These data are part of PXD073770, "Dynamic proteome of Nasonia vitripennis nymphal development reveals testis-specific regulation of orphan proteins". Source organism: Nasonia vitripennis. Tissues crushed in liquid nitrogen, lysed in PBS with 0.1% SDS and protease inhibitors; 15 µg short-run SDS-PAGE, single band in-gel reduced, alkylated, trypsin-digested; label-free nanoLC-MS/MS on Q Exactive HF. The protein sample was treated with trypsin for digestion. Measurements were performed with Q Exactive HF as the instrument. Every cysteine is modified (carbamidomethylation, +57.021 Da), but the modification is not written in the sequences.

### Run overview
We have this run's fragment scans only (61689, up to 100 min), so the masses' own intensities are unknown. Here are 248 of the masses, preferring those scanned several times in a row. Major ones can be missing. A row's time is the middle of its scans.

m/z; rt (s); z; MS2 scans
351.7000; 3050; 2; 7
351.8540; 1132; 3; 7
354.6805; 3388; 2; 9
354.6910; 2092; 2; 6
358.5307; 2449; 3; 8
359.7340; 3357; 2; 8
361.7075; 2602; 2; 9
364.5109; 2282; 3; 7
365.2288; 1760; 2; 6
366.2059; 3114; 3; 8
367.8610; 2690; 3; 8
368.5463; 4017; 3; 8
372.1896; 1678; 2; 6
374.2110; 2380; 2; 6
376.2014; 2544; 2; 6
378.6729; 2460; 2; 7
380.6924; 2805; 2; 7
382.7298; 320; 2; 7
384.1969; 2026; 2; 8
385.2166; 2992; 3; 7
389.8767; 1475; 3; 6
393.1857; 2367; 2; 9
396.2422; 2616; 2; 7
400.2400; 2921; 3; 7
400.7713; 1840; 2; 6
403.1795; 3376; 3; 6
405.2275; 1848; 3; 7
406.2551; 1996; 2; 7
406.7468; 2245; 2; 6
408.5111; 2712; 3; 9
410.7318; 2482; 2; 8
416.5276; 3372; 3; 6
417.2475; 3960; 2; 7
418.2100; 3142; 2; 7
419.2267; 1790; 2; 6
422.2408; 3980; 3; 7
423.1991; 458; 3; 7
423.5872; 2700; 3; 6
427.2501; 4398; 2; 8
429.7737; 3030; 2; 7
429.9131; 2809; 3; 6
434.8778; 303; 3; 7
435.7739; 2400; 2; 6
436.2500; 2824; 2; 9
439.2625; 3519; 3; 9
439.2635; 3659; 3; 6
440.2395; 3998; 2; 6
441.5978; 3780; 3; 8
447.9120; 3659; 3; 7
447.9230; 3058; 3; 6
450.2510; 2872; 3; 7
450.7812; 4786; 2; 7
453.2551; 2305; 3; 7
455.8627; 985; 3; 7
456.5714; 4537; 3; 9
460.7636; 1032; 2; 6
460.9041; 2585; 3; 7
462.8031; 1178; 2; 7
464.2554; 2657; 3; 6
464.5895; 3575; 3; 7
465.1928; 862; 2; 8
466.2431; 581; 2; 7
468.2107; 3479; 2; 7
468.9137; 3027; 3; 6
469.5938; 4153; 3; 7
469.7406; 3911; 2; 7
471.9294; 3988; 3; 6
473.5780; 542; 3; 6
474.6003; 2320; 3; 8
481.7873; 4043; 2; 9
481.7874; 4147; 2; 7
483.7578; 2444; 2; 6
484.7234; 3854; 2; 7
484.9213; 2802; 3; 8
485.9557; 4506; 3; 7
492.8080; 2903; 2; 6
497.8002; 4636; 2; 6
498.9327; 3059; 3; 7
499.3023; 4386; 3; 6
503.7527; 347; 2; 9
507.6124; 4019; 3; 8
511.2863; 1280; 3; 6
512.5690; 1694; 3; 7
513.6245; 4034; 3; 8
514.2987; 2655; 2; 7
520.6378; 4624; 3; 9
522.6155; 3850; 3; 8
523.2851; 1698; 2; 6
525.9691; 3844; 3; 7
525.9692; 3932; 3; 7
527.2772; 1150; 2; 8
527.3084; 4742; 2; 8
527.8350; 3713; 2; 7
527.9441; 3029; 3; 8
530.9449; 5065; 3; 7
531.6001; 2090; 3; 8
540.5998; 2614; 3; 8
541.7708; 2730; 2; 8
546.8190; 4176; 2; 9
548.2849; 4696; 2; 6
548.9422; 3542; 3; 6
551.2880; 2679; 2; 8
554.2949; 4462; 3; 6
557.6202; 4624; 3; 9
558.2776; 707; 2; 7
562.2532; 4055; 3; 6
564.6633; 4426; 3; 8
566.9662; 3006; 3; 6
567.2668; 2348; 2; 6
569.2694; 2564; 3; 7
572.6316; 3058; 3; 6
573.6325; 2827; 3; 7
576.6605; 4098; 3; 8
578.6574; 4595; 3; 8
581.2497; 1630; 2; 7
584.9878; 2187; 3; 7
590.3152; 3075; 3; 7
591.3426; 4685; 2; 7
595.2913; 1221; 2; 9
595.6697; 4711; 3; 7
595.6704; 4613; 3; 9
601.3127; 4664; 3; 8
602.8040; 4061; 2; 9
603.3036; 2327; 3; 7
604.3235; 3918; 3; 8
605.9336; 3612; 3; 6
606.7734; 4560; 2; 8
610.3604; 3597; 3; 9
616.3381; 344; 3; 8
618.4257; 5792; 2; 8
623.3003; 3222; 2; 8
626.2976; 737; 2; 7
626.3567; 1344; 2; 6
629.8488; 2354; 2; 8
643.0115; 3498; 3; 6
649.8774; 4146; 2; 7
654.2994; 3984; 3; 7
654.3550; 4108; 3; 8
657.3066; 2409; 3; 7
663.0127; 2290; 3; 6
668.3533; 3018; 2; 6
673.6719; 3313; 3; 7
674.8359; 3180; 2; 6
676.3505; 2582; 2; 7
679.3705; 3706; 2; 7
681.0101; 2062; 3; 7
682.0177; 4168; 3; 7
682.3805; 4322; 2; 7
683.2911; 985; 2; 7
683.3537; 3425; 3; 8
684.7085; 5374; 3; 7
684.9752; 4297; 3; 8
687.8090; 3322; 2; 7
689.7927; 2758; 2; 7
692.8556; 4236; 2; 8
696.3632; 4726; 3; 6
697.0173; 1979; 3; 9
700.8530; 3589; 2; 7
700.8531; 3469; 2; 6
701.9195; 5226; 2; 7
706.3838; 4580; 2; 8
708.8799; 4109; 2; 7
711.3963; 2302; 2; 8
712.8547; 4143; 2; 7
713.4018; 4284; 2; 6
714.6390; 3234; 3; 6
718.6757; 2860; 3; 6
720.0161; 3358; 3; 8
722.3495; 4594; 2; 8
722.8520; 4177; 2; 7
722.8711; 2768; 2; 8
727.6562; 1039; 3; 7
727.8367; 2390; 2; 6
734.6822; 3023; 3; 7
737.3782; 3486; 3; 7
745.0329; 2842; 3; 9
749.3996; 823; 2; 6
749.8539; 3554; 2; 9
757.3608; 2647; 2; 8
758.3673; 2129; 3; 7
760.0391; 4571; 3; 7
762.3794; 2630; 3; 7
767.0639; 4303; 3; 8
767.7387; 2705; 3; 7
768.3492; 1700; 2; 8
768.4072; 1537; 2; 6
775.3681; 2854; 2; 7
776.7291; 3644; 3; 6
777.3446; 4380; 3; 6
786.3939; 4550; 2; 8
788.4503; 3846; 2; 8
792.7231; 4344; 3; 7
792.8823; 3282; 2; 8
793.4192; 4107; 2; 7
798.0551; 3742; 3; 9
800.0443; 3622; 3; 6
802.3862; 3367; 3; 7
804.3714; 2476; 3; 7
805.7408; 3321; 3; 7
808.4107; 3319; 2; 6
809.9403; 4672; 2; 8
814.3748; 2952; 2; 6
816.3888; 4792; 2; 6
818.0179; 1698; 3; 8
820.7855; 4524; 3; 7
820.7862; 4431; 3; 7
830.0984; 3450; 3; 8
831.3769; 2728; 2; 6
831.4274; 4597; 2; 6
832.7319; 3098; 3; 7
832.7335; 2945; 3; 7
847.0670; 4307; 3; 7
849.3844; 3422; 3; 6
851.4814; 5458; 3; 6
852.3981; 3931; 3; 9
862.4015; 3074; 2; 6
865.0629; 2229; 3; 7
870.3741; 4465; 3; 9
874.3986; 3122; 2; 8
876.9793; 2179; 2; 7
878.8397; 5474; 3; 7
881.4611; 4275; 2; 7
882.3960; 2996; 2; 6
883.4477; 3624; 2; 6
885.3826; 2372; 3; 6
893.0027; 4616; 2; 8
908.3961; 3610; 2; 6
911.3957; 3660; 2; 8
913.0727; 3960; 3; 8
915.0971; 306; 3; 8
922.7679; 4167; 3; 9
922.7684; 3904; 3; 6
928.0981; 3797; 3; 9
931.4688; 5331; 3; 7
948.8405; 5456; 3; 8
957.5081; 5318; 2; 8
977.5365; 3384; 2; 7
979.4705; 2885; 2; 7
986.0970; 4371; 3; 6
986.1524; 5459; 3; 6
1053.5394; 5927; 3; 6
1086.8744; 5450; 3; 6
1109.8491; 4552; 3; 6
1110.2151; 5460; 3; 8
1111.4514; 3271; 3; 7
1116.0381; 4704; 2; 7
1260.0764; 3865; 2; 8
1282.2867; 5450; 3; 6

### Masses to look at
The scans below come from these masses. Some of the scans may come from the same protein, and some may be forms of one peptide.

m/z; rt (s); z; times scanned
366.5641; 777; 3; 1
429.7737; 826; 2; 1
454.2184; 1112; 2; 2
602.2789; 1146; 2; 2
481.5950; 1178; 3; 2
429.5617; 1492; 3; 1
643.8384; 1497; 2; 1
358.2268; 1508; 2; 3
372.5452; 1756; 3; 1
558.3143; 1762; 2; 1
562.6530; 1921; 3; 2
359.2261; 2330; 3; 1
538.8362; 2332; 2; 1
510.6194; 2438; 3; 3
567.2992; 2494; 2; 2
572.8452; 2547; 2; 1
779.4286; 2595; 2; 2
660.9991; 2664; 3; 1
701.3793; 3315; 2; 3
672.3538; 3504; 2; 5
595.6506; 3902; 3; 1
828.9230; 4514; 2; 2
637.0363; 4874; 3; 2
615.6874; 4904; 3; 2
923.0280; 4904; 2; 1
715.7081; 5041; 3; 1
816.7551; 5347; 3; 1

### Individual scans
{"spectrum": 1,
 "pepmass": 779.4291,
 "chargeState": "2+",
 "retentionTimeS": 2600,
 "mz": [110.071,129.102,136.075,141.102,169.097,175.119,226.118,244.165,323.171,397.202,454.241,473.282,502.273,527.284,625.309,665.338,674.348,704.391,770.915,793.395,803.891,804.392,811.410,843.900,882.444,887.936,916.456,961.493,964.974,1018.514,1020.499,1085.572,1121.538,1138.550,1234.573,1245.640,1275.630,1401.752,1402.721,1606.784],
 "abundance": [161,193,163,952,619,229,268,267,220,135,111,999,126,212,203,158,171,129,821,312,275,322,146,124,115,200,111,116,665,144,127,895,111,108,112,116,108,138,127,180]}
Peak labels:
- 175.119: y1 +R
- 473.282: y4 +QGI
- 1401.752: y13
- 1085.572: b10
- 770.915: prec-NH3^2+
- 136.075: immonium Y
Proposed peptides:
1. RGPLIVYGNDQGIR	60%
Source protein: Large ribosomal subunit protein uL4 C-terminal domain-containing protein (100114585, A0A7M7G9F4), if the peptide is right

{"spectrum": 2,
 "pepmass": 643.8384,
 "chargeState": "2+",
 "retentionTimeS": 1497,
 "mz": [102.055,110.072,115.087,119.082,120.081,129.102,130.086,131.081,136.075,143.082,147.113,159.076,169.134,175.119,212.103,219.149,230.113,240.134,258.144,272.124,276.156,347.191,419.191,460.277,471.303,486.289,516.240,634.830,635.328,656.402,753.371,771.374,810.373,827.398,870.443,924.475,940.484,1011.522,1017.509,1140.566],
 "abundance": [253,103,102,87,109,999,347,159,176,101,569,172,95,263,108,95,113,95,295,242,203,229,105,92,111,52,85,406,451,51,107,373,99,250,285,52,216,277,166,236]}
Peak labels:
- 147.113: y1 +K
- 276.156: y2 +E
- 347.191: y3 +A
- 460.277: y4 +L
- 827.398: b7
- 940.484: b8 +L
- 1011.522: b9 +A
- 1140.566: b10 +E
- 129.102: y1-H2O
- 130.086: y1-NH3
- 258.144: y2-H2O
- 810.373: b7-NH3
- 634.830: prec-H2O^2+
- 635.328: prec-NH3^2+
- 102.055: immonium E
Proposed peptides:
1. QNERDALLAEK	90%
Source protein: Large ribosomal subunit protein uL4 C-terminal domain-containing protein (100114585, A0A7M7G9F4)
Further peaks fit a co-eluting peptide: GDVFVQTEHTR (2+, m/z 644.82): y1 175.119, b3 272.124, b4 419.191, y6 771.374, y7 870.443, y8 1017.509

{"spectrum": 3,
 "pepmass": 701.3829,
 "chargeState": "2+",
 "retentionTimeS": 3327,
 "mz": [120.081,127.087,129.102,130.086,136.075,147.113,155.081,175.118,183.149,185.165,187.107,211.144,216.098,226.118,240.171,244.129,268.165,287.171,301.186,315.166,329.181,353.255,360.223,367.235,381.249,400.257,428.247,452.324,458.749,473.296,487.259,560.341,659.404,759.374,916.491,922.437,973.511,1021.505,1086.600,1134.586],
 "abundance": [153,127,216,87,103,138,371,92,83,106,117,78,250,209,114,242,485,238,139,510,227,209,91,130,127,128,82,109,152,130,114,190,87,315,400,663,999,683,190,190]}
Peak labels:
- 175.118: y1 +R
- 759.374: y7
- 922.437: y8 +Y
- 1021.505: y9 +V
- 1134.586: y10 +I
- 155.081: b2 +GP
- 268.165: b3 +L
- 381.249: b4 +I
- 127.087: a2
- 240.171: a3
- 353.255: a4
- 136.075: immonium Y
Proposed peptides:
1. GPLIVYGNDQGIR	90%
Source protein: Large ribosomal subunit protein uL4 C-terminal domain-containing protein (100114585, A0A7M7G9F4)
Further peaks fit a co-eluting peptide: VSGAIGPCVSLNVK (2+, m/z 700.88): y1 147.113, b2 187.107, b3 244.129, b4 315.166, y3 360.223, b5 428.247, y5 560.341, y6 659.404, y8 916.491, y9 973.511, y10 1086.600

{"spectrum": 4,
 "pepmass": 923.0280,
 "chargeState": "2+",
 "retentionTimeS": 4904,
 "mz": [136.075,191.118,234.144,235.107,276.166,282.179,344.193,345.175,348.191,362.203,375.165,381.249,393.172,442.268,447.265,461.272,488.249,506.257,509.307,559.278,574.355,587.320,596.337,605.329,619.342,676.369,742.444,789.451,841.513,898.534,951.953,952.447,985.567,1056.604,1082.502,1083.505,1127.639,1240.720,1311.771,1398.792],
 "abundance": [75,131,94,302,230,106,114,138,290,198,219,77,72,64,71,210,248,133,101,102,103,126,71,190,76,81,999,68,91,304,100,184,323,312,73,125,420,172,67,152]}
Peak labels:
- 234.144: y2 +SK
- 362.203: y3 +Q
- 461.272: y4 +V
- 574.355: y5 +L
- 742.444: y7 +PA
- 841.513: y8 +V
- 898.534: y9 +G
- 985.567: y10 +S
- 1056.604: y11 +A
- 1127.639: y12 +A
- 1240.720: y13 +I
- 1311.771: y14 +A
- 1398.792: y15 +S
- 235.107: b2 +YA
- 348.191: b3 +I
- 605.329: b6 +VSA
- 789.451: b8 +IA
- 344.193: y3-H2O
- 345.175: y3-NH3
- 587.320: b6-H2O
- 282.179: int(PAL)
- 381.249: int(VPAL)
- 509.307: int(PALVQ)
- 596.337: int(PALVQS)
- 136.075: immonium Y
Proposed peptides:
1. YAIVSAIAASGVPALVQSK	99%
Source protein: Large ribosomal subunit protein uL4 C-terminal domain-containing protein (100114585, A0A7M7G9F4)

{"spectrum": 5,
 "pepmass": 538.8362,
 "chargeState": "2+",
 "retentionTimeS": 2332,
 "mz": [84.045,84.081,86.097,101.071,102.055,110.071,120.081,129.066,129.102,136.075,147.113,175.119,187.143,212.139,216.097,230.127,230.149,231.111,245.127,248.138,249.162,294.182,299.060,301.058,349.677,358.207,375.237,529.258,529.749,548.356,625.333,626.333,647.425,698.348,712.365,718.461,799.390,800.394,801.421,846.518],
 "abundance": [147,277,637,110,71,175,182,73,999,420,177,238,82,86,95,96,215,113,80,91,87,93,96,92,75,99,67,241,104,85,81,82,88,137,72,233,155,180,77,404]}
Peak labels:
- 175.119: y1 +R
- 548.356: y4 +IFL
- 647.425: y5 +V
- 718.461: y6 +A
- 846.518: y7 +Q
- 230.149: b2 +TK
- 358.207: b3 +Q
- 212.139: b2-H2O
- 84.045: immonium Q-NH3
- 84.081: immonium K-NH3
- 86.097: immonium L/I
- 101.071: immonium Q
- 120.081: immonium F
Proposed peptides:
1. TKQAVIFLR selected as M+1	99%
Source protein: Large ribosomal subunit protein uL4 C-terminal domain-containing protein (100114585, A0A7M7G9F4)

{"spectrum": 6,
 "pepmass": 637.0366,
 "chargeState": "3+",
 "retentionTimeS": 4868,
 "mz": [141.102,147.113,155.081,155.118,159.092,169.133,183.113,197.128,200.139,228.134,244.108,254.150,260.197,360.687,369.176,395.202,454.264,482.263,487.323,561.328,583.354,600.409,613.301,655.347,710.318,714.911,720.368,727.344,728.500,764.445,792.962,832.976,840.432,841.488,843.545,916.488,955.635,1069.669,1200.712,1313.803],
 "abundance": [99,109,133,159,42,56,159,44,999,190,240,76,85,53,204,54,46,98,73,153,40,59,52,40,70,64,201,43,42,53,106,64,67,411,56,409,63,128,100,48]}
Peak labels:
- 147.113: y1 +K
- 260.197: y2 +L
- 487.323: y4 +NL
- 600.409: y5 +I
- 728.500: y6 +K
- 955.635: y8 +IN
- 1069.669: y9 +N
- 1200.712: y10 +M
- 1313.803: y11 +L
- 714.911: y12^2+ +D
- 764.445: y13^2+ +V
- 792.962: y14^2+ +G
- 841.488: y15^2+ +P
- 561.328: y15^3+
- 228.134: b2 +NI
- 840.432: b8
- 655.347: b12^2+
- 832.976: y15-NH3^2+
- 200.139: a2
- 155.081: int(PG)
- 254.150: int(PGV)
- 369.176: int(PGVD)
- 482.263: int(PGVDL)
- 613.301: int(PGVDLM)
Proposed peptides:
1. NIPGVDLMNINKINLLK	99%
Source protein: Large ribosomal subunit protein uL4 C-terminal domain-containing protein (100114585, A0A7M7G9F4)

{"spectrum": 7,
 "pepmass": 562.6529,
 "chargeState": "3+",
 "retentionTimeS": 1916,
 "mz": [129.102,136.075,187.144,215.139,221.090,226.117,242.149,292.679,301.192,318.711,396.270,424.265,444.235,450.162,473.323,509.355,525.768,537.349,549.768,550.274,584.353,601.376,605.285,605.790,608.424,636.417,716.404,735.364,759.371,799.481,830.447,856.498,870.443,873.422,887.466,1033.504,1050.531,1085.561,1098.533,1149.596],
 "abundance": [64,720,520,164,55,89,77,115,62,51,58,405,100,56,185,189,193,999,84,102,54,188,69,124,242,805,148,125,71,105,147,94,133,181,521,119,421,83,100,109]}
Peak labels:
- 601.376: y5
- 301.192: y5^2+
- 716.404: y6 +D
- 830.447: y7 +N
- 887.466: y8 +G
- 444.235: y8^2+
- 1050.531: y9 +Y
- 525.768: y9^2+
- 1149.596: y10 +V
- 424.265: b4
- 537.349: b5 +I
- 636.417: b6 +V
- 318.711: b6^2+
- 799.481: b7 +Y
- 856.498: b8 +G
- 1085.561: b10 +ND
- 129.102: y1-H2O
- 584.353: y5-NH3
- 292.679: y5-NH3^2+
- 870.443: y8-NH3
- 1033.504: y9-NH3
- 396.270: a4
- 509.355: a5
- 608.424: a6
- 221.090: int(YG)
- 450.162: int(YGND)
- 136.075: immonium Y
Proposed peptides:
1. RGPLIVYGNDQGIRK	99%
Source protein: Large ribosomal subunit protein uL4 C-terminal domain-containing protein (100114585, A0A7M7G9F4)

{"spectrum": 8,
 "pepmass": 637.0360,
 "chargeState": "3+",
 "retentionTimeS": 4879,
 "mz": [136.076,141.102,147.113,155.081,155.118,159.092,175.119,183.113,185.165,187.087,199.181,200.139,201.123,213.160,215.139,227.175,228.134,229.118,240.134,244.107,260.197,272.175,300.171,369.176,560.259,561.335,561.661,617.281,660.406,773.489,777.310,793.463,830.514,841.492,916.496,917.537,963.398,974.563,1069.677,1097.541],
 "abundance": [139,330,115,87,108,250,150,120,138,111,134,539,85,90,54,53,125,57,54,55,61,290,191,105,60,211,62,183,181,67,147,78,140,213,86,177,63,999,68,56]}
The same precursor as scan 6 and at about the same time. Shared peaks include that scan's b2, y1, y2, y9 and y15^2+.
Peak labels:
- 147.113: y1 +K
- 260.197: y2 +L
- 1069.677: y9
- 841.492: y15^2+
- 228.134: b2 +NI
- 200.139: a2
Proposed peptides:
1. NIPGVDLMNINKINLLK	90%
Source protein: Large ribosomal subunit protein uL4 C-terminal domain-containing protein (100114585, A0A7M7G9F4)

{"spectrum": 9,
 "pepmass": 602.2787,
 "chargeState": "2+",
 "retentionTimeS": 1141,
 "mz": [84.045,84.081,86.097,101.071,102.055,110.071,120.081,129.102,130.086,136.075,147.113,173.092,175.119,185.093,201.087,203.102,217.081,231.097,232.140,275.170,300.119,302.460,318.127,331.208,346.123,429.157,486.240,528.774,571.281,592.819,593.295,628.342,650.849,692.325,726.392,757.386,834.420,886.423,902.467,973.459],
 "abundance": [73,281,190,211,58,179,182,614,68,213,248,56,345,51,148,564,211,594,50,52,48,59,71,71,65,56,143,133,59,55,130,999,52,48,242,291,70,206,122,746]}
Peak labels:
- 175.119: y1 +R
- 232.140: y2 +G
- 331.208: y3 +V
- 628.342: y6 +PAE
- 757.386: y7 +E
- 886.423: y8 +E
- 973.459: y9 +S
- 231.097: b2 +TE
- 318.127: b3 +S
- 300.119: b3-H2O
- 429.157: b4-H2O
- 203.102: a2
- 173.092: int(AE-CO)
- 201.087: int(AE)
- 217.081: int(ES)
- 346.123: int(ESE)
- 84.045: immonium E-H2O
- 102.055: immonium E
Proposed peptides:
1. TESEEPAEVGR	99%
Source protein: Cyclic nucleotide-binding domain-containing protein (A0A7M7QIY2)

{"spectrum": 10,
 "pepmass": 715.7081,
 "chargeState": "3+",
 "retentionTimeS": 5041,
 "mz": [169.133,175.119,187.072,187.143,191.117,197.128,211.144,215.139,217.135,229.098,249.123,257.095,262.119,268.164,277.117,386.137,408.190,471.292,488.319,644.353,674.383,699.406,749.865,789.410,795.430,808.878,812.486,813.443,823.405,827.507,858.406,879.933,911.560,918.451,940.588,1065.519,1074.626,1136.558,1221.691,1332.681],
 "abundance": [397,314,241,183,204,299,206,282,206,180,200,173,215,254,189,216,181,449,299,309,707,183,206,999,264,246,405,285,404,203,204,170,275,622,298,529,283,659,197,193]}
Peak labels:
- 175.119: y1 +R
- 488.319: y4 +TIV
- 674.383: y6 +GE
- 789.410: y7 +D
- 918.451: y8 +E
- 1065.519: y9 +F
- 1136.558: y10 +A
- 1332.681: y12 +PV
- 215.139: b2 +LT
- 471.292: y4-NH3
- 197.128: b2-H2O
- 795.430: b8-H2O
- 187.143: a2
- 187.072: int(AD)
- 249.123: int(FE-CO)
- 268.164: int(PVA)
- 277.117: int(FE)
Proposed peptides:
1. LTVADALEPVAFEDGETIVR	90%
Source protein: Cyclic nucleotide-binding domain-containing protein (A0A7M7QIY2)

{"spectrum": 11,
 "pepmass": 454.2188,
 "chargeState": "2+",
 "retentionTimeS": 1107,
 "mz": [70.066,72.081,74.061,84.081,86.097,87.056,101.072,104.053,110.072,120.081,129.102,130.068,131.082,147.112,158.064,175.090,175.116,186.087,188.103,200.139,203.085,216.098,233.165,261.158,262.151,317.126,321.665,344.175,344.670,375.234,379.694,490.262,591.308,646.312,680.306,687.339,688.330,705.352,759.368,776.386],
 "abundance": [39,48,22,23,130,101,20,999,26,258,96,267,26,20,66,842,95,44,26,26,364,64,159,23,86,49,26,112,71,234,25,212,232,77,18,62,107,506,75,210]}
Peak labels:
- 175.116: y1 +R
- 262.151: y2 +S
- 375.234: y3 +L
- 490.262: y4 +D
- 591.308: y5 +T
- 705.352: y6 +N
- 776.386: y7 +A
- 203.085: b2 +MA
- 317.126: b3 +N
- 687.339: y6-H2O
- 688.330: y6-NH3
- 344.175: y6-H2O^2+
- 759.368: y7-NH3
- 379.694: y7-H2O^2+
- 175.090: a2
- 186.087: int(AN)
- 188.103: int(NT-CO)
- 216.098: int(NT)
- 74.061: immonium T
- 86.097: immonium L/I
- 87.056: immonium N
- 104.053: immonium M
Proposed peptides:
1. MANTDLSR	99%
Source protein: Large ribosomal subunit protein uL4 C-terminal domain-containing protein (100114585, A0A7M7G9F4)

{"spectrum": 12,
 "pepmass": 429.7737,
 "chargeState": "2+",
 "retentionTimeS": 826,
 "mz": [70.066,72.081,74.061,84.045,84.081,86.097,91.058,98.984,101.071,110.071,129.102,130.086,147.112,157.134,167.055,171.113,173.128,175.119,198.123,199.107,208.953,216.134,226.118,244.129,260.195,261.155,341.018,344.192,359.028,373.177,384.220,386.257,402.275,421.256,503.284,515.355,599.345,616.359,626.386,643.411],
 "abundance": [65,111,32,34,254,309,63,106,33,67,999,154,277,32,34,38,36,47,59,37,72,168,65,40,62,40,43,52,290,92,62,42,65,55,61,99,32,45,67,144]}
Peak labels:
- 147.112: y1 +K
- 260.195: y2 +I
- 402.275: y4 +AA
- 515.355: y5 +L
- 643.411: y6 +Q
- 386.257: y7^2+ +K
- 216.134: b2 +SK
- 344.192: b3 +Q
- 599.345: b6 +LAA
- 129.102: y1-H2O
- 130.086: y1-NH3
- 626.386: y6-NH3
- 198.123: b2-H2O
- 199.107: b2-NH3
- 421.256: prec-NH3^2+
- 384.220: int(QLAA)
- 84.045: immonium Q-NH3
- 84.081: immonium K-NH3
- 86.097: immonium L/I
- 101.071: immonium Q
Proposed peptides:
1. SKQLAAIK	99%
Source protein: Large ribosomal subunit protein uL4 C-terminal domain-containing protein (100114585, A0A7M7G9F4)

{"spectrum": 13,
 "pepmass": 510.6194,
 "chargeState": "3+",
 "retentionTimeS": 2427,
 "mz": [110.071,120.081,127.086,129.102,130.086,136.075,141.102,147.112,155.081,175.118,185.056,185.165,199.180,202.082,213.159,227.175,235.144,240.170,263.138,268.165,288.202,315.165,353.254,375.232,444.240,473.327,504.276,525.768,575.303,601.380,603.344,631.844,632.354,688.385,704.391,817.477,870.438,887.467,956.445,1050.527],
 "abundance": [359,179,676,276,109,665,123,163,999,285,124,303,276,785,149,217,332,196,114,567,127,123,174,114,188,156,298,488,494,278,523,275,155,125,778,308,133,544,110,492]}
Against scan 3, the neutral mass is about 128.09 Da heavier. Shared peaks include scan 3's b2 and b3. Shifted by that mass: that scan's y7 to 887.467 (y8 here), y8 to 1050.527 (y9 here).
Peak labels:
- 147.112: y1 +K
- 601.380: y5
- 887.467: y8 +GND
- 444.240: y8^2+
- 1050.527: y9 +Y
- 525.768: y9^2+
- 575.303: y10^2+ +V
- 631.844: y11^2+ +I
- 688.385: y12^2+ +L
- 155.081: b2 +GP
- 268.165: b3 +L
- 129.102: y1-H2O
- 130.086: y1-NH3
- 870.438: y8-NH3
- 127.086: a2
- 240.170: a3
- 185.165: int(IV-CO)
- 199.180: int(LI-CO)
- 213.159: int(IV)
- 227.175: int(LI)
- 235.144: int(VY-CO)
- 263.138: int(VY)
- 136.075: immonium Y
Proposed peptides:
1. GPLIVYGNDQGIRK	99%
Source protein: Large ribosomal subunit protein uL4 C-terminal domain-containing protein (100114585, A0A7M7G9F4)

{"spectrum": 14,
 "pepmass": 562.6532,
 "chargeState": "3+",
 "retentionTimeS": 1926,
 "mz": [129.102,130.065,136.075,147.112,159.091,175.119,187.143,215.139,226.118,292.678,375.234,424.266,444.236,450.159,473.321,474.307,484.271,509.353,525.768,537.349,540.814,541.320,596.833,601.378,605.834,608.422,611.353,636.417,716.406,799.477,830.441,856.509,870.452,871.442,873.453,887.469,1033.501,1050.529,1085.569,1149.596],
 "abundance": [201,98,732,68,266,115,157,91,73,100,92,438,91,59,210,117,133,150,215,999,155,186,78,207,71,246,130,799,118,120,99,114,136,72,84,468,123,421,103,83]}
The same precursor as scan 7 and at about the same time. The peaks in common include scan 7's y5, y6, y7, y8, y8^2+, y9, y9^2+ and y10.
Peak labels:
- 147.112: y1 +K
- 473.321: y4 +GIR
- 601.378: y5 +Q
- 716.406: y6 +D
- 830.441: y7 +N
- 887.469: y8 +G
- 444.236: y8^2+
- 1050.529: y9 +Y
- 525.768: y9^2+
- 1149.596: y10 +V
- 424.266: b4
- 537.349: b5 +I
- 636.417: b6 +V
- 799.477: b7 +Y
- 856.509: b8 +G
- 1085.569: b10 +ND
- 129.102: y1-H2O
- 292.678: y5-NH3^2+
- 1033.501: y9-NH3
- 509.353: a5
- 608.422: a6
- 450.159: int(YGND)
- 136.075: immonium Y
Proposed peptides:
1. RGPLIVYGNDQGIRK	99%
Source protein: Large ribosomal subunit protein uL4 C-terminal domain-containing protein (100114585, A0A7M7G9F4)

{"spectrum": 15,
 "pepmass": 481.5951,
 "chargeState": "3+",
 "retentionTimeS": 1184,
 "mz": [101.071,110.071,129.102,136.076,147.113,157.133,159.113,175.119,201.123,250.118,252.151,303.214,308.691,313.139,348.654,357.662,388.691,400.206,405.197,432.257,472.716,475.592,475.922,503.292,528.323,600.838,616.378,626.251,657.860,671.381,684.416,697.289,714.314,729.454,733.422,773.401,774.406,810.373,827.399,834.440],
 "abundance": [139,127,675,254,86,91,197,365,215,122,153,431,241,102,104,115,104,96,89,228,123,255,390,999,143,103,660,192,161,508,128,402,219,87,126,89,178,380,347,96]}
Compared with scan 2, this peptide measures about 156.10 Da heavier. The peaks in common include that scan's b7. Moved by the same mass: scan 2's y1 to 303.214 (y2 here), y2 to 432.257 (y3 here), y3 to 503.292 (y4 here), y4 to 616.378 (y5 here).
Peak labels:
- 175.119: y1 +R
- 303.214: y2 +K
- 432.257: y3 +E
- 503.292: y4 +A
- 252.151: y4^2+
- 616.378: y5 +L
- 308.691: y5^2+
- 729.454: y6 +L
- 600.838: y10^2+
- 657.860: y11^2+ +N
- 714.314: b6
- 357.662: b6^2+
- 827.399: b7 +L
- 626.251: b5-NH3
- 313.139: b5-H2O^2+
- 697.289: b6-NH3
- 348.654: b6-H2O^2+
- 810.373: b7-NH3
- 405.197: b7-H2O^2+
- 101.071: a1
- 475.592: prec-H2O^3+
- 475.922: prec-NH3^3+
Proposed peptides:
1. QNERDALLAEKR	99%
Source protein: Large ribosomal subunit protein uL4 C-terminal domain-containing protein (100114585, A0A7M7G9F4)

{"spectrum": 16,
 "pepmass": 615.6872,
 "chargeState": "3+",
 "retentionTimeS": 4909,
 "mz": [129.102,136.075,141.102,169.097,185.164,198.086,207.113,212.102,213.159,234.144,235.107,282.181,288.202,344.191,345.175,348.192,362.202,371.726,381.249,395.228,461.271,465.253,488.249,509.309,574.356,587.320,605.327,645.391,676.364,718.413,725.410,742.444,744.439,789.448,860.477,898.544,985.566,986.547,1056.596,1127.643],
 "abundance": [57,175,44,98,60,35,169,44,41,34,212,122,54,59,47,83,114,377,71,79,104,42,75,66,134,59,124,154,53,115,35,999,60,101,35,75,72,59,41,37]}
The same neutral mass as scan 4, in a different charge state and at about the same time. The peaks in common include that scan's y3, y4, y5, y7, y9, y10, y11 and y12.
Peak labels:
- 234.144: y2 +SK
- 362.202: y3 +Q
- 461.271: y4 +V
- 574.356: y5 +L
- 645.391: y6 +A
- 742.444: y7 +P
- 371.726: y7^2+
- 898.544: y9 +GV
- 985.566: y10 +S
- 1056.596: y11 +A
- 1127.643: y12 +A
- 235.107: b2 +YA
- 348.192: b3 +I
- 605.327: b6 +VSA
- 718.413: b7 +I
- 789.448: b8 +A
- 860.477: b9 +A
- 129.102: y1-H2O
- 344.191: y3-H2O
- 345.175: y3-NH3
- 725.410: y7-NH3
- 587.320: b6-H2O
- 207.113: a2
- 141.102: int(PA-CO)
- 169.097: int(PA)
- 185.164: int(IV-CO)
- 213.159: int(IV)
- 282.181: int(PAL)
- 381.249: int(VPAL)
- 509.309: int(PALVQ)
- 136.075: immonium Y
Proposed peptides:
1. YAIVSAIAASGVPALVQSK	99%
Source protein: Large ribosomal subunit protein uL4 C-terminal domain-containing protein (100114585, A0A7M7G9F4)

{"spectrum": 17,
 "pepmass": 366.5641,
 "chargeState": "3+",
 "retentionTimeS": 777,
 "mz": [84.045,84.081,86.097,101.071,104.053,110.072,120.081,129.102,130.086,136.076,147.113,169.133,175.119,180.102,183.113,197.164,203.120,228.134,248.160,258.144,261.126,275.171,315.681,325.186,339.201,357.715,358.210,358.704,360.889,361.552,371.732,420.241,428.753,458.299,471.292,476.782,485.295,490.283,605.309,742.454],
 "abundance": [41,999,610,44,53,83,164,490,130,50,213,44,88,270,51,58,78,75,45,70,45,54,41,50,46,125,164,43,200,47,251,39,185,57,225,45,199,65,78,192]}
Peak labels:
- 147.113: y1 +K
- 248.160: y2 +T
- 742.454: y6
- 371.732: y6^2+
- 428.753: y7^2+ +N
- 485.295: y8^2+ +L
- 129.102: y1-H2O
- 130.086: y1-NH3
- 358.210: y3-H2O
- 180.102: y3-NH3^2+
- 420.241: y7-NH3^2+
- 476.782: y8-NH3^2+
- 339.201: b3-NH3
- 275.171: b5-NH3^2+
- 360.889: prec-NH3^3+
- 228.134: int(LN)
- 325.186: int(LNP)
- 84.045: immonium Q-NH3
- 84.081: immonium K-NH3
- 86.097: immonium L/I
- 101.071: immonium Q
Proposed peptides:
1. KLNPLRQTK	99%
Source protein: Large ribosomal subunit protein uL4 C-terminal domain-containing protein (100114585, A0A7M7G9F4)

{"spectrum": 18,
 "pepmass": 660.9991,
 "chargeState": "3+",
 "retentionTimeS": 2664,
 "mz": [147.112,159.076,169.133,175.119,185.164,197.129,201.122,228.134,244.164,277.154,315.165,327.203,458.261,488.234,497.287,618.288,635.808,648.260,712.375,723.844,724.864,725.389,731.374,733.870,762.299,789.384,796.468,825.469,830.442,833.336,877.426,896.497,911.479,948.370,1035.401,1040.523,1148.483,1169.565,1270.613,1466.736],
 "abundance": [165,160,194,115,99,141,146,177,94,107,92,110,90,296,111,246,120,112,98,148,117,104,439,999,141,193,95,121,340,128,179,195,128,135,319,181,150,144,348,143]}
Peak labels:
- 147.112: y1 +K
- 911.479: y8
- 1040.523: y9 +E
- 1169.565: y10 +E
- 1270.613: y11 +T
- 635.808: y11^2+
- 1466.736: y13 +PV
- 733.870: y13^2+
- 877.426: y16^2+ +SAE
- 228.134: b3 +GGI
- 315.165: b4 +S
- 724.864: y13-H2O^2+
- 789.384: y14-H2O^2+
- 159.076: int(SA)
- 169.133: int(PV-CO)
- 197.129: int(PV)
- 201.122: int(IS)
Proposed peptides:
1. GGISAEPVTEEDATSYVKK	99%
Source protein: Cyclic nucleotide-binding domain-containing protein (A0A7M7QIY2)
Further peaks fit a co-eluting peptide: KETVCIVLSDANCPDEK (3+, m/z 659.98): b4 458.261, y4 488.234, b5 618.288, y5 648.260, b6 731.374, b7 830.442, y8 948.370, y9 1035.401, y10 1148.483

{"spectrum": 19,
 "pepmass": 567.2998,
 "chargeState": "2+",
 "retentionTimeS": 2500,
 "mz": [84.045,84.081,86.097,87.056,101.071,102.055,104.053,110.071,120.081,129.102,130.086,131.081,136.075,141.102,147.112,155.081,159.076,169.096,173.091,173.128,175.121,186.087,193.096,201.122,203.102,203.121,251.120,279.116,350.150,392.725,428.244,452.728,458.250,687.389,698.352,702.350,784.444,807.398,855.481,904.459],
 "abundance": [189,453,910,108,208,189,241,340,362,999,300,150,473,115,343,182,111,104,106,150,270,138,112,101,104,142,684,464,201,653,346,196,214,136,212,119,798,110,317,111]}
Peak labels:
- 175.121: y1 +R
- 458.250: y3 +PW
- 687.389: y5 +TK
- 784.444: y6 +P
- 392.725: y6^2+
- 855.481: y7 +A
- 428.244: y7^2+
- 279.116: b2 +MF
- 350.150: b3 +A
- 251.120: a2
- 141.102: int(AP-CO)
- 169.096: int(AP)
- 84.081: immonium K-NH3
- 104.053: immonium M
- 120.081: immonium F
Proposed peptides:
1. MFAPTKPWR	99%
Source protein: Large ribosomal subunit protein uL4 C-terminal domain-containing protein (100114585, A0A7M7G9F4)

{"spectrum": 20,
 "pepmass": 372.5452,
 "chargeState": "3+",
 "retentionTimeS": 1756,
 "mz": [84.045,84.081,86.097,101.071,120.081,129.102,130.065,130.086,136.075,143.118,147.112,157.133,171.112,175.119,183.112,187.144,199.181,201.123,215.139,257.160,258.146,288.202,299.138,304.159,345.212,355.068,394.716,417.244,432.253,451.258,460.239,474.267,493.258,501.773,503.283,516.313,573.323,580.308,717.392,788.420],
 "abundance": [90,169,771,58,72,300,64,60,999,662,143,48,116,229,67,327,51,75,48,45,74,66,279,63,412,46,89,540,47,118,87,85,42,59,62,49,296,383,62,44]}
Peak labels:
- 147.112: y1 +K
- 503.283: y4 +DIQ
- 501.773: y8^2+
- 129.102: y1-H2O
- 130.086: y1-NH3
- 257.160: y2-H2O
- 258.146: y2-NH3
- 493.258: y8-NH3^2+
- 84.045: immonium Q-NH3
- 84.081: immonium K-NH3
- 86.097: immonium L/I
- 101.071: immonium Q
Proposed peptides:
1. IKAWNDIQK	90%
Source protein: Large ribosomal subunit protein uL4 C-terminal domain-containing protein (100114585, A0A7M7G9F4)

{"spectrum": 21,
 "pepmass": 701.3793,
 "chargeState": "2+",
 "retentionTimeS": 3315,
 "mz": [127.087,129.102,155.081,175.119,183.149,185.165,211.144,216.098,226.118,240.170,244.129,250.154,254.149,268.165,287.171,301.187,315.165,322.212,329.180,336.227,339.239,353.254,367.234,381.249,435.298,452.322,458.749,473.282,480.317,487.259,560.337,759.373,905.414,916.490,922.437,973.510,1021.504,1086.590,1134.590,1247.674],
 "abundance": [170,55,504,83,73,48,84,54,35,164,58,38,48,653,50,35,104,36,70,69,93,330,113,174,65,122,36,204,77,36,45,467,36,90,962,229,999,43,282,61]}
The same precursor as scan 3 and at about the same time. Shared peaks include scan 3's b2, b3, b4, y1, y7, y8, y9 and y10.
Peak labels:
- 175.119: y1 +R
- 473.282: y4 +QGI
- 759.373: y7 +GND
- 922.437: y8 +Y
- 1021.504: y9 +V
- 1134.590: y10 +I
- 1247.674: y11 +L
- 155.081: b2 +GP
- 268.165: b3 +L
- 381.249: b4 +I
- 480.317: b5 +V
- 905.414: y8-NH3
- 250.154: b3-H2O
- 127.087: a2
- 240.170: a3
- 353.254: a4
- 452.322: a5
- 183.149: int(PL-CO)
- 211.144: int(PL)
Proposed peptides:
1. GPLIVYGNDQGIR	99%
Source protein: Large ribosomal subunit protein uL4 C-terminal domain-containing protein (100114585, A0A7M7G9F4)

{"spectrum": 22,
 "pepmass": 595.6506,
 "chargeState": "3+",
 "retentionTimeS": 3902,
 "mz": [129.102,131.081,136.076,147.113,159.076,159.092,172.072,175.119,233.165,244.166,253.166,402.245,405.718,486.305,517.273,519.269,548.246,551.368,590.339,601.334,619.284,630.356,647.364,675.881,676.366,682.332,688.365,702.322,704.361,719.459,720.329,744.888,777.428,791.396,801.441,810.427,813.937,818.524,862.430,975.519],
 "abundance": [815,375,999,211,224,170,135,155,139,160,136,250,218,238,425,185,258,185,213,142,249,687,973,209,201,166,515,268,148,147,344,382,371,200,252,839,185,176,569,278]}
Peak labels:
- 147.113: y1 +K
- 590.339: y4 +TWR
- 647.364: y5 +G
- 810.427: y6 +Y
- 405.718: y6^2+
- 675.881: y11^2+
- 813.937: y13^2+ +FE
- 159.076: b2 +SA
- 676.366: b6
- 791.396: b7 +D
- 862.430: b8 +A
- 975.519: b9 +L
- 129.102: y1-H2O
- 131.081: a2
- 136.076: immonium Y
- 159.092: immonium W
Proposed peptides:
1. SAFEKLDALYGTWRK	99%
Source protein: Large ribosomal subunit protein uL4 C-terminal domain-containing protein (100114585, A0A7M7G9F4)

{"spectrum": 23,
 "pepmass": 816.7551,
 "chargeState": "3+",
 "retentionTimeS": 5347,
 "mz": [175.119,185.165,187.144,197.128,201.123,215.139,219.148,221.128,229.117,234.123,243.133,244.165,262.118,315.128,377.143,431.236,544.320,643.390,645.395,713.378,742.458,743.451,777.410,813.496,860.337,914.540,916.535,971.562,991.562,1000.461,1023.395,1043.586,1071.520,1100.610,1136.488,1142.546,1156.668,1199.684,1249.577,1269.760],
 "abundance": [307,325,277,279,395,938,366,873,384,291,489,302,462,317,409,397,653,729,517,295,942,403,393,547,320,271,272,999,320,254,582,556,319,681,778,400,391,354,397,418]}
Peak labels:
- 175.119: y1 +R
- 431.236: y3 +QQ
- 544.320: y4 +L
- 643.390: y5 +V
- 742.458: y6 +V
- 813.496: y7 +A
- 914.540: y8 +T
- 971.562: y9 +G
- 1100.610: y10 +E
- 1199.684: y11 +V
- 315.128: b3 +QGE
- 860.337: b8
- 1023.395: b9 +Y
- 1136.488: b10 +I
- 1249.577: b11 +I
- 201.123: int(VE-CO)
- 229.117: int(VE)
Proposed peptides:
1. QGEPGEDFYIIVEGTAVVLQQR	99%
Source protein: Cyclic nucleotide-binding domain-containing protein (A0A7M7QIY2)

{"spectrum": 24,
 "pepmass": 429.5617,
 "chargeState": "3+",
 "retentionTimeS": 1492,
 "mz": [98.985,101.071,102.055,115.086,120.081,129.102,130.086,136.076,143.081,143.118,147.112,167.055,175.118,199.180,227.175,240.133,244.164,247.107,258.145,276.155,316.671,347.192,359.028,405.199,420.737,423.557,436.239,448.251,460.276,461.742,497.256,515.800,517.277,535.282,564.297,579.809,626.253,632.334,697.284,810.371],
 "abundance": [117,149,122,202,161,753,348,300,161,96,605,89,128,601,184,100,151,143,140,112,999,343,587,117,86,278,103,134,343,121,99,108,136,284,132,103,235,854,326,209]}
The same neutral mass as scan 2, in a different charge state and at about the same time. The peaks in common include scan 2's y1, y2, y3 and y4.
Peak labels:
- 147.112: y1 +K
- 276.155: y2 +E
- 347.192: y3 +A
- 460.276: y4 +L
- 579.809: y10^2+
- 129.102: y1-H2O
- 130.086: y1-NH3
- 258.145: y2-H2O
- 626.253: b5-NH3
- 697.284: b6-NH3
- 810.371: b7-NH3
- 405.199: b7-H2O^2+
- 461.742: b8-H2O^2+
- 497.256: b9-H2O^2+
- 101.071: a1
- 423.557: prec-H2O^3+
- 102.055: immonium E
Proposed peptides:
1. QNERDALLAEK	99%
Source protein: Large ribosomal subunit protein uL4 C-terminal domain-containing protein (100114585, A0A7M7G9F4)

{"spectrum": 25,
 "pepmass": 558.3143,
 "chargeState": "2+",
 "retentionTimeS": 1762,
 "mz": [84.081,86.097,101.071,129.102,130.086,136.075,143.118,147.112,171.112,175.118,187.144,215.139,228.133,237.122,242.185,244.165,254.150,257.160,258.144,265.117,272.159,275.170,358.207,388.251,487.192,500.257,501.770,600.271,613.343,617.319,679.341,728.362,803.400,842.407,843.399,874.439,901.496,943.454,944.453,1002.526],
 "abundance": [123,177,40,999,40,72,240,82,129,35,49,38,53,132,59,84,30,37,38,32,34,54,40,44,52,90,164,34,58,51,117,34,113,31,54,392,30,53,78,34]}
Peak labels:
- 147.112: y1 +K
- 275.170: y2 +Q
- 388.251: y3 +I
- 617.319: y5 +ND
- 803.400: y6 +W
- 874.439: y7 +A
- 1002.526: y8 +K
- 501.770: y8^2+
- 242.185: b2 +IK
- 613.343: b5 +AWN
- 728.362: b6 +D
- 129.102: y1-H2O
- 130.086: y1-NH3
- 257.160: y2-H2O
- 258.144: y2-NH3
- 487.192: int(AWND)
- 500.257: int(KAWN)
- 84.081: immonium K-NH3
- 86.097: immonium L/I
- 101.071: immonium Q
Proposed peptides:
1. IKAWNDIQK	99%
Source protein: Large ribosomal subunit protein uL4 C-terminal domain-containing protein (100114585, A0A7M7G9F4)
Further peaks fit a co-eluting peptide: AVTYSAYNPK (2+, m/z 557.28): b2 171.112, y2 244.165, b3 272.159, y3 358.207, y6 679.341, y8 943.454

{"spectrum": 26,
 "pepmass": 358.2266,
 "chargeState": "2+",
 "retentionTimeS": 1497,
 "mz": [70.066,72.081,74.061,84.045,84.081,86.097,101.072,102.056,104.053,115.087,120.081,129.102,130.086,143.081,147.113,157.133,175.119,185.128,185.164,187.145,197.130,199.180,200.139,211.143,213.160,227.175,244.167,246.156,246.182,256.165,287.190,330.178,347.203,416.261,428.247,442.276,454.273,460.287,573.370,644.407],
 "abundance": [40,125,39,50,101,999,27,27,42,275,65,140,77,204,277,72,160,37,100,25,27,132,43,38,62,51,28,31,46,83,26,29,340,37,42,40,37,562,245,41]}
Peak labels:
- 175.119: y1 +R
- 246.156: y2 +A
- 347.203: y3 +T
- 460.287: y4 +L
- 573.370: y5 +I
- 287.190: y5^2+
- 644.407: y6 +A
- 143.081: b2 +AA
- 256.165: b3 +I
- 330.178: y3-NH3
- 442.276: y4-H2O
- 115.087: a2
- 157.133: int(AI-CO)
- 185.128: int(AI)
- 199.180: int(IL-CO)
- 227.175: int(IL)
- 74.061: immonium T
- 86.097: immonium L/I
Proposed peptides:
1. AAILTAR	99%
Source protein: Large ribosomal subunit protein uL4 C-terminal domain-containing protein (100114585, A0A7M7G9F4)

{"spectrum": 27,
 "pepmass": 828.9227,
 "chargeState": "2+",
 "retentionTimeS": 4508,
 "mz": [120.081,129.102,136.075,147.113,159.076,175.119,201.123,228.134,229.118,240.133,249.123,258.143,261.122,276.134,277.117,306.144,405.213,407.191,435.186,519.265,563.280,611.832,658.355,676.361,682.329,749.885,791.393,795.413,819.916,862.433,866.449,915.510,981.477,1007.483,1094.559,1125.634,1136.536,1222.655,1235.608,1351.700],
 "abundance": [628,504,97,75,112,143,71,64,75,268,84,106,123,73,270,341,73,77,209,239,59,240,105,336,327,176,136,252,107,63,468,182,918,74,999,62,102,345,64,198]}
Against scan 22, the neutral mass is about 128.10 Da lighter. The peaks in common include scan 22's b2, b6, b7 and b8. Shifted by that mass, divided by the ion's charge: scan 22's y5 to 519.265 (y4 here), y6 to 682.329 (y5 here), y11^2+ to 611.832 (y10^2+ here), y13^2+ to 749.885 (y12^2+ here).
Peak labels:
- 175.119: y1 +R
- 519.265: y4 +GTW
- 682.329: y5 +Y
- 795.413: y6 +L
- 866.449: y7 +A
- 981.477: y8 +D
- 1094.559: y9 +L
- 1222.655: y10 +K
- 611.832: y10^2+
- 1351.700: y11 +E
- 749.885: y12^2+ +F
- 159.076: b2 +SA
- 306.144: b3 +F
- 435.186: b4 +E
- 563.280: b5 +K
- 676.361: b6 +L
- 791.393: b7 +D
- 862.433: b8 +A
- 658.355: b6-H2O
- 407.191: a4
- 819.916: prec-H2O^2+
- 201.123: int(LD-CO)
- 229.118: int(LD)
- 240.133: int(EK-H2O)
- 249.123: int(FE-CO)
- 258.143: int(EK)
- 277.117: int(FE)
- 405.213: int(FEK)
- 120.081: immonium F
- 136.075: immonium Y
Proposed peptides:
1. SAFEKLDALYGTWR	99%
Source protein: Large ribosomal subunit protein uL4 C-terminal domain-containing protein (100114585, A0A7M7G9F4)

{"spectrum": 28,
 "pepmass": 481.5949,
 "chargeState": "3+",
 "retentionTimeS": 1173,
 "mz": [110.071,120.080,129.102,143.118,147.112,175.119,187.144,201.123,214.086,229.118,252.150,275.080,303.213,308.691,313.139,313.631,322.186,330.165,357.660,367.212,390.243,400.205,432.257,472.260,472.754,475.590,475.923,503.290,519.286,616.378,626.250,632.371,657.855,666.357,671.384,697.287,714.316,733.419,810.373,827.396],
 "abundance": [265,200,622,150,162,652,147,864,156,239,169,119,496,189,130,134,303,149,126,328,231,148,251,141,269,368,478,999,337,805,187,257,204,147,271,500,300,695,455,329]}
The same precursor as scan 15 and at about the same time. Shared peaks include that scan's y1, y2, y3, y4, y4^2+, y5, y5^2+ and y11^2+.
Peak labels:
- 175.119: y1 +R
- 303.213: y2 +K
- 432.257: y3 +E
- 503.290: y4 +A
- 252.150: y4^2+
- 616.378: y5 +L
- 308.691: y5^2+
- 657.855: y11^2+
- 714.316: b6
- 357.660: b6^2+
- 827.396: b7 +L
- 626.250: b5-NH3
- 313.139: b5-H2O^2+
- 313.631: b5-NH3^2+
- 697.287: b6-NH3
- 810.373: b7-NH3
- 475.590: prec-H2O^3+
- 475.923: prec-NH3^3+
Proposed peptides:
1. QNERDALLAEKR	99%
Source protein: Large ribosomal subunit protein uL4 C-terminal domain-containing protein (100114585, A0A7M7G9F4)

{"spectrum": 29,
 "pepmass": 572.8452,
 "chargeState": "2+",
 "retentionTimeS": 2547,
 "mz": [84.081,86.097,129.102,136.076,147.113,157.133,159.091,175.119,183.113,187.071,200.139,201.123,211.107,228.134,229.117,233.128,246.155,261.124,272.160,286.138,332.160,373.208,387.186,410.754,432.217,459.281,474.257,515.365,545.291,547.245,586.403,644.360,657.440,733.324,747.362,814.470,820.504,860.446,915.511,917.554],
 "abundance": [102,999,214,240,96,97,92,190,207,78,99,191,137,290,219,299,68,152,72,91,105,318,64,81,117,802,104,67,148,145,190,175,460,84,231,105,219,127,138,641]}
Peak labels:
- 175.119: y1 +R
- 515.365: y4 +VLK
- 586.403: y5 +A
- 657.440: y6 +A
- 820.504: y7 +Y
- 410.754: y7^2+
- 917.554: y8 +P
- 459.281: y8^2+
- 228.134: b2 +LN
- 211.107: b2-NH3
- 200.139: a2
- 233.128: int(PY-CO)
- 261.124: int(PY)
- 332.160: int(PYA)
- 84.081: immonium K-NH3
- 86.097: immonium L/I
- 136.076: immonium Y
Proposed peptides:
1. LNPYAAVLKR	99%
Source protein: Large ribosomal subunit protein uL4 C-terminal domain-containing protein (100114585, A0A7M7G9F4)
Further peaks fit a co-eluting peptide: LDTGLVATPEK (2+, m/z 572.32): y1 147.113, b2 229.117, y3 373.208, b4 387.186, y4 474.257, y5 545.291, y6 644.360, y8 814.470, y9 915.511

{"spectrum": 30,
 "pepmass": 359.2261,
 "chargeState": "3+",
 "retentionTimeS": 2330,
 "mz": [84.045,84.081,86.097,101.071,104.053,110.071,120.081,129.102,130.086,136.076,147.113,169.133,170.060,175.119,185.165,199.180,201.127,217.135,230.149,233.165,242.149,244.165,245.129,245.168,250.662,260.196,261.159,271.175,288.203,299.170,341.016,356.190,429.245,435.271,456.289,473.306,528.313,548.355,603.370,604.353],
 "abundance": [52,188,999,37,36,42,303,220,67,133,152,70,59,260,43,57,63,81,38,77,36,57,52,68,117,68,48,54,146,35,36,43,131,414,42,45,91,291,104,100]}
Peak labels:
- 175.119: y1 +R
- 288.203: y2 +L
- 435.271: y3 +F
- 548.355: y4 +I
- 230.149: b2 +TK
- 429.245: b4 +QA
- 528.313: b5 +V
- 271.175: y2-NH3
- 233.165: int(IF-CO)
- 261.159: int(IF)
- 299.170: int(QAV)
- 84.045: immonium Q-NH3
- 84.081: immonium K-NH3
- 86.097: immonium L/I
- 101.071: immonium Q
- 120.081: immonium F
Proposed peptides:
1. TKQAVIFLR	99%
Source protein: Large ribosomal subunit protein uL4 C-terminal domain-containing protein (100114585, A0A7M7G9F4)

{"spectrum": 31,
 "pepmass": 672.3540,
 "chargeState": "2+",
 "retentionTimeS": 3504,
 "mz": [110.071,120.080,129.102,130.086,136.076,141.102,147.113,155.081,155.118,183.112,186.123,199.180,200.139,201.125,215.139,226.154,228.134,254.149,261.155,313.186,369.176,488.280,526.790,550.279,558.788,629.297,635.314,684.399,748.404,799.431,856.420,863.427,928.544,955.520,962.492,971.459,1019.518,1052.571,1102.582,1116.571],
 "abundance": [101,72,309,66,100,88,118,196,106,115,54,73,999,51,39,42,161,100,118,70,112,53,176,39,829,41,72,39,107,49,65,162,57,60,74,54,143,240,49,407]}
Compared with scan 8, the neutral mass is about 565.39 Da lighter. The peaks in common include scan 8's b2 and y1. Shifted by that mass, divided by the ion's charge: that scan's y15^2+ to 558.788 (y10^2+ here).
Peak labels:
- 147.113: y1 +K
- 261.155: y2 +N
- 488.280: y4 +NI
- 635.314: y5 +M[Oxidation]
- 748.404: y6 +L
- 863.427: y7 +D
- 962.492: y8 +V
- 1019.518: y9 +G
- 1116.571: y10 +P
- 558.788: y10^2+
- 228.134: b2 +NI
- 856.420: b8
- 129.102: y1-H2O
- 130.086: y1-NH3
- 684.399: y6-CH4SO
- 799.431: y7-CH4SO
- 955.520: y9-CH4SO
- 1052.571: y10-CH4SO
- 526.790: y10-CH4SO^2+
- 550.279: y10-NH3^2+
- 200.139: a2
- 155.081: int(PG)
- 254.149: int(PGV)
- 369.176: int(PGVD)
- 629.297: int(PGVDLM[Oxidation])
Proposed peptides:
1. NIPGVDLM[Oxidation]NINK	99%
Source protein: Large ribosomal subunit protein uL4 C-terminal domain-containing protein (100114585, A0A7M7G9F4)

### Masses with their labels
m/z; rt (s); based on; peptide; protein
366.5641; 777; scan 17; KLNPLRQTK; Large ribosomal subunit protein uL4 C-terminal domain-containing protein (A0A7M7G9F4)
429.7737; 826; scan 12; SKQLAAIK; Large ribosomal subunit protein uL4 C-terminal domain-containing protein (A0A7M7G9F4)
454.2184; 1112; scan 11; MANTDLSR; Large ribosomal subunit protein uL4 C-terminal domain-containing protein (A0A7M7G9F4)
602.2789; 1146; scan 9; TESEEPAEVGR; Cyclic nucleotide-binding domain-containing protein (A0A7M7QIY2)
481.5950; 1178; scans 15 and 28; QNERDALLAEKR; Large ribosomal subunit protein uL4 C-terminal domain-containing protein (A0A7M7G9F4)
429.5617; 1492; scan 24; QNERDALLAEK; Large ribosomal subunit protein uL4 C-terminal domain-containing protein (A0A7M7G9F4)
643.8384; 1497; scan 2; QNERDALLAEK; Large ribosomal subunit protein uL4 C-terminal domain-containing protein (A0A7M7G9F4)
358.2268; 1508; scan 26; AAILTAR; Large ribosomal subunit protein uL4 C-terminal domain-containing protein (A0A7M7G9F4)
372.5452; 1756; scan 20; IKAWNDIQK; Large ribosomal subunit protein uL4 C-terminal domain-containing protein (A0A7M7G9F4)
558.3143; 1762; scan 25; IKAWNDIQK; Large ribosomal subunit protein uL4 C-terminal domain-containing protein (A0A7M7G9F4)
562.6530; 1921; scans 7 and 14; RGPLIVYGNDQGIRK; Large ribosomal subunit protein uL4 C-terminal domain-containing protein (A0A7M7G9F4)
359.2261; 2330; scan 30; TKQAVIFLR; Large ribosomal subunit protein uL4 C-terminal domain-containing protein (A0A7M7G9F4)
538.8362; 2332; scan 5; TKQAVIFLR selected as M+1; Large ribosomal subunit protein uL4 C-terminal domain-containing protein (A0A7M7G9F4)
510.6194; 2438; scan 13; GPLIVYGNDQGIRK; Large ribosomal subunit protein uL4 C-terminal domain-containing protein (A0A7M7G9F4)
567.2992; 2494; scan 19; MFAPTKPWR; Large ribosomal subunit protein uL4 C-terminal domain-containing protein (A0A7M7G9F4)
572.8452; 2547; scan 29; LNPYAAVLKR; Large ribosomal subunit protein uL4 C-terminal domain-containing protein (A0A7M7G9F4)
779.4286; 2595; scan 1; RGPLIVYGNDQGIR (uncertain); Large ribosomal subunit protein uL4 C-terminal domain-containing protein (A0A7M7G9F4), if the peptide is right
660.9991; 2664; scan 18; GGISAEPVTEEDATSYVKK; Cyclic nucleotide-binding domain-containing protein (A0A7M7QIY2)
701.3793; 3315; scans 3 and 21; GPLIVYGNDQGIR; Large ribosomal subunit protein uL4 C-terminal domain-containing protein (A0A7M7G9F4)
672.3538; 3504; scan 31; NIPGVDLM[Oxidation]NINK; Large ribosomal subunit protein uL4 C-terminal domain-containing protein (A0A7M7G9F4)
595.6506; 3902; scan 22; SAFEKLDALYGTWRK; Large ribosomal subunit protein uL4 C-terminal domain-containing protein (A0A7M7G9F4)
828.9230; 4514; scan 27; SAFEKLDALYGTWR; Large ribosomal subunit protein uL4 C-terminal domain-containing protein (A0A7M7G9F4)
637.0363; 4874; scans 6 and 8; NIPGVDLMNINKINLLK; Large ribosomal subunit protein uL4 C-terminal domain-containing protein (A0A7M7G9F4)
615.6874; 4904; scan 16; YAIVSAIAASGVPALVQSK; Large ribosomal subunit protein uL4 C-terminal domain-containing protein (A0A7M7G9F4)
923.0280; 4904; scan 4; YAIVSAIAASGVPALVQSK; Large ribosomal subunit protein uL4 C-terminal domain-containing protein (A0A7M7G9F4)
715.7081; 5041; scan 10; LTVADALEPVAFEDGETIVR; Cyclic nucleotide-binding domain-containing protein (A0A7M7QIY2)
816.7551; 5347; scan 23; QGEPGEDFYIIVEGTAVVLQQR; Cyclic nucleotide-binding domain-containing protein (A0A7M7QIY2)

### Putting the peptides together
- Scans 2, 3, 4, 5, 6, 7, 8, 11, 12, 13, 14, 15, 16, 17, 19, 20, 21, 22, 24, 25, 26, 27, 28, 29, 30 and 31: 18 peptides of Large ribosomal subunit protein uL4 C-terminal domain-containing protein (100114585, A0A7M7G9F4). These scans cover residues 103-111, 124-142, 166-174, 176-184, 207-221, 225-241, 257-271, 286-293, 317-325, 330-346, 349-360 and 381-388 of its 431 residues. Scan 1 may belong here too.
- Scans 9, 10, 18 and 23: 4 peptides of Cyclic nucleotide-binding domain-containing protein (A0A7M7QIY2). These scans cover residues 88-106 and 255-307 of its 371 residues.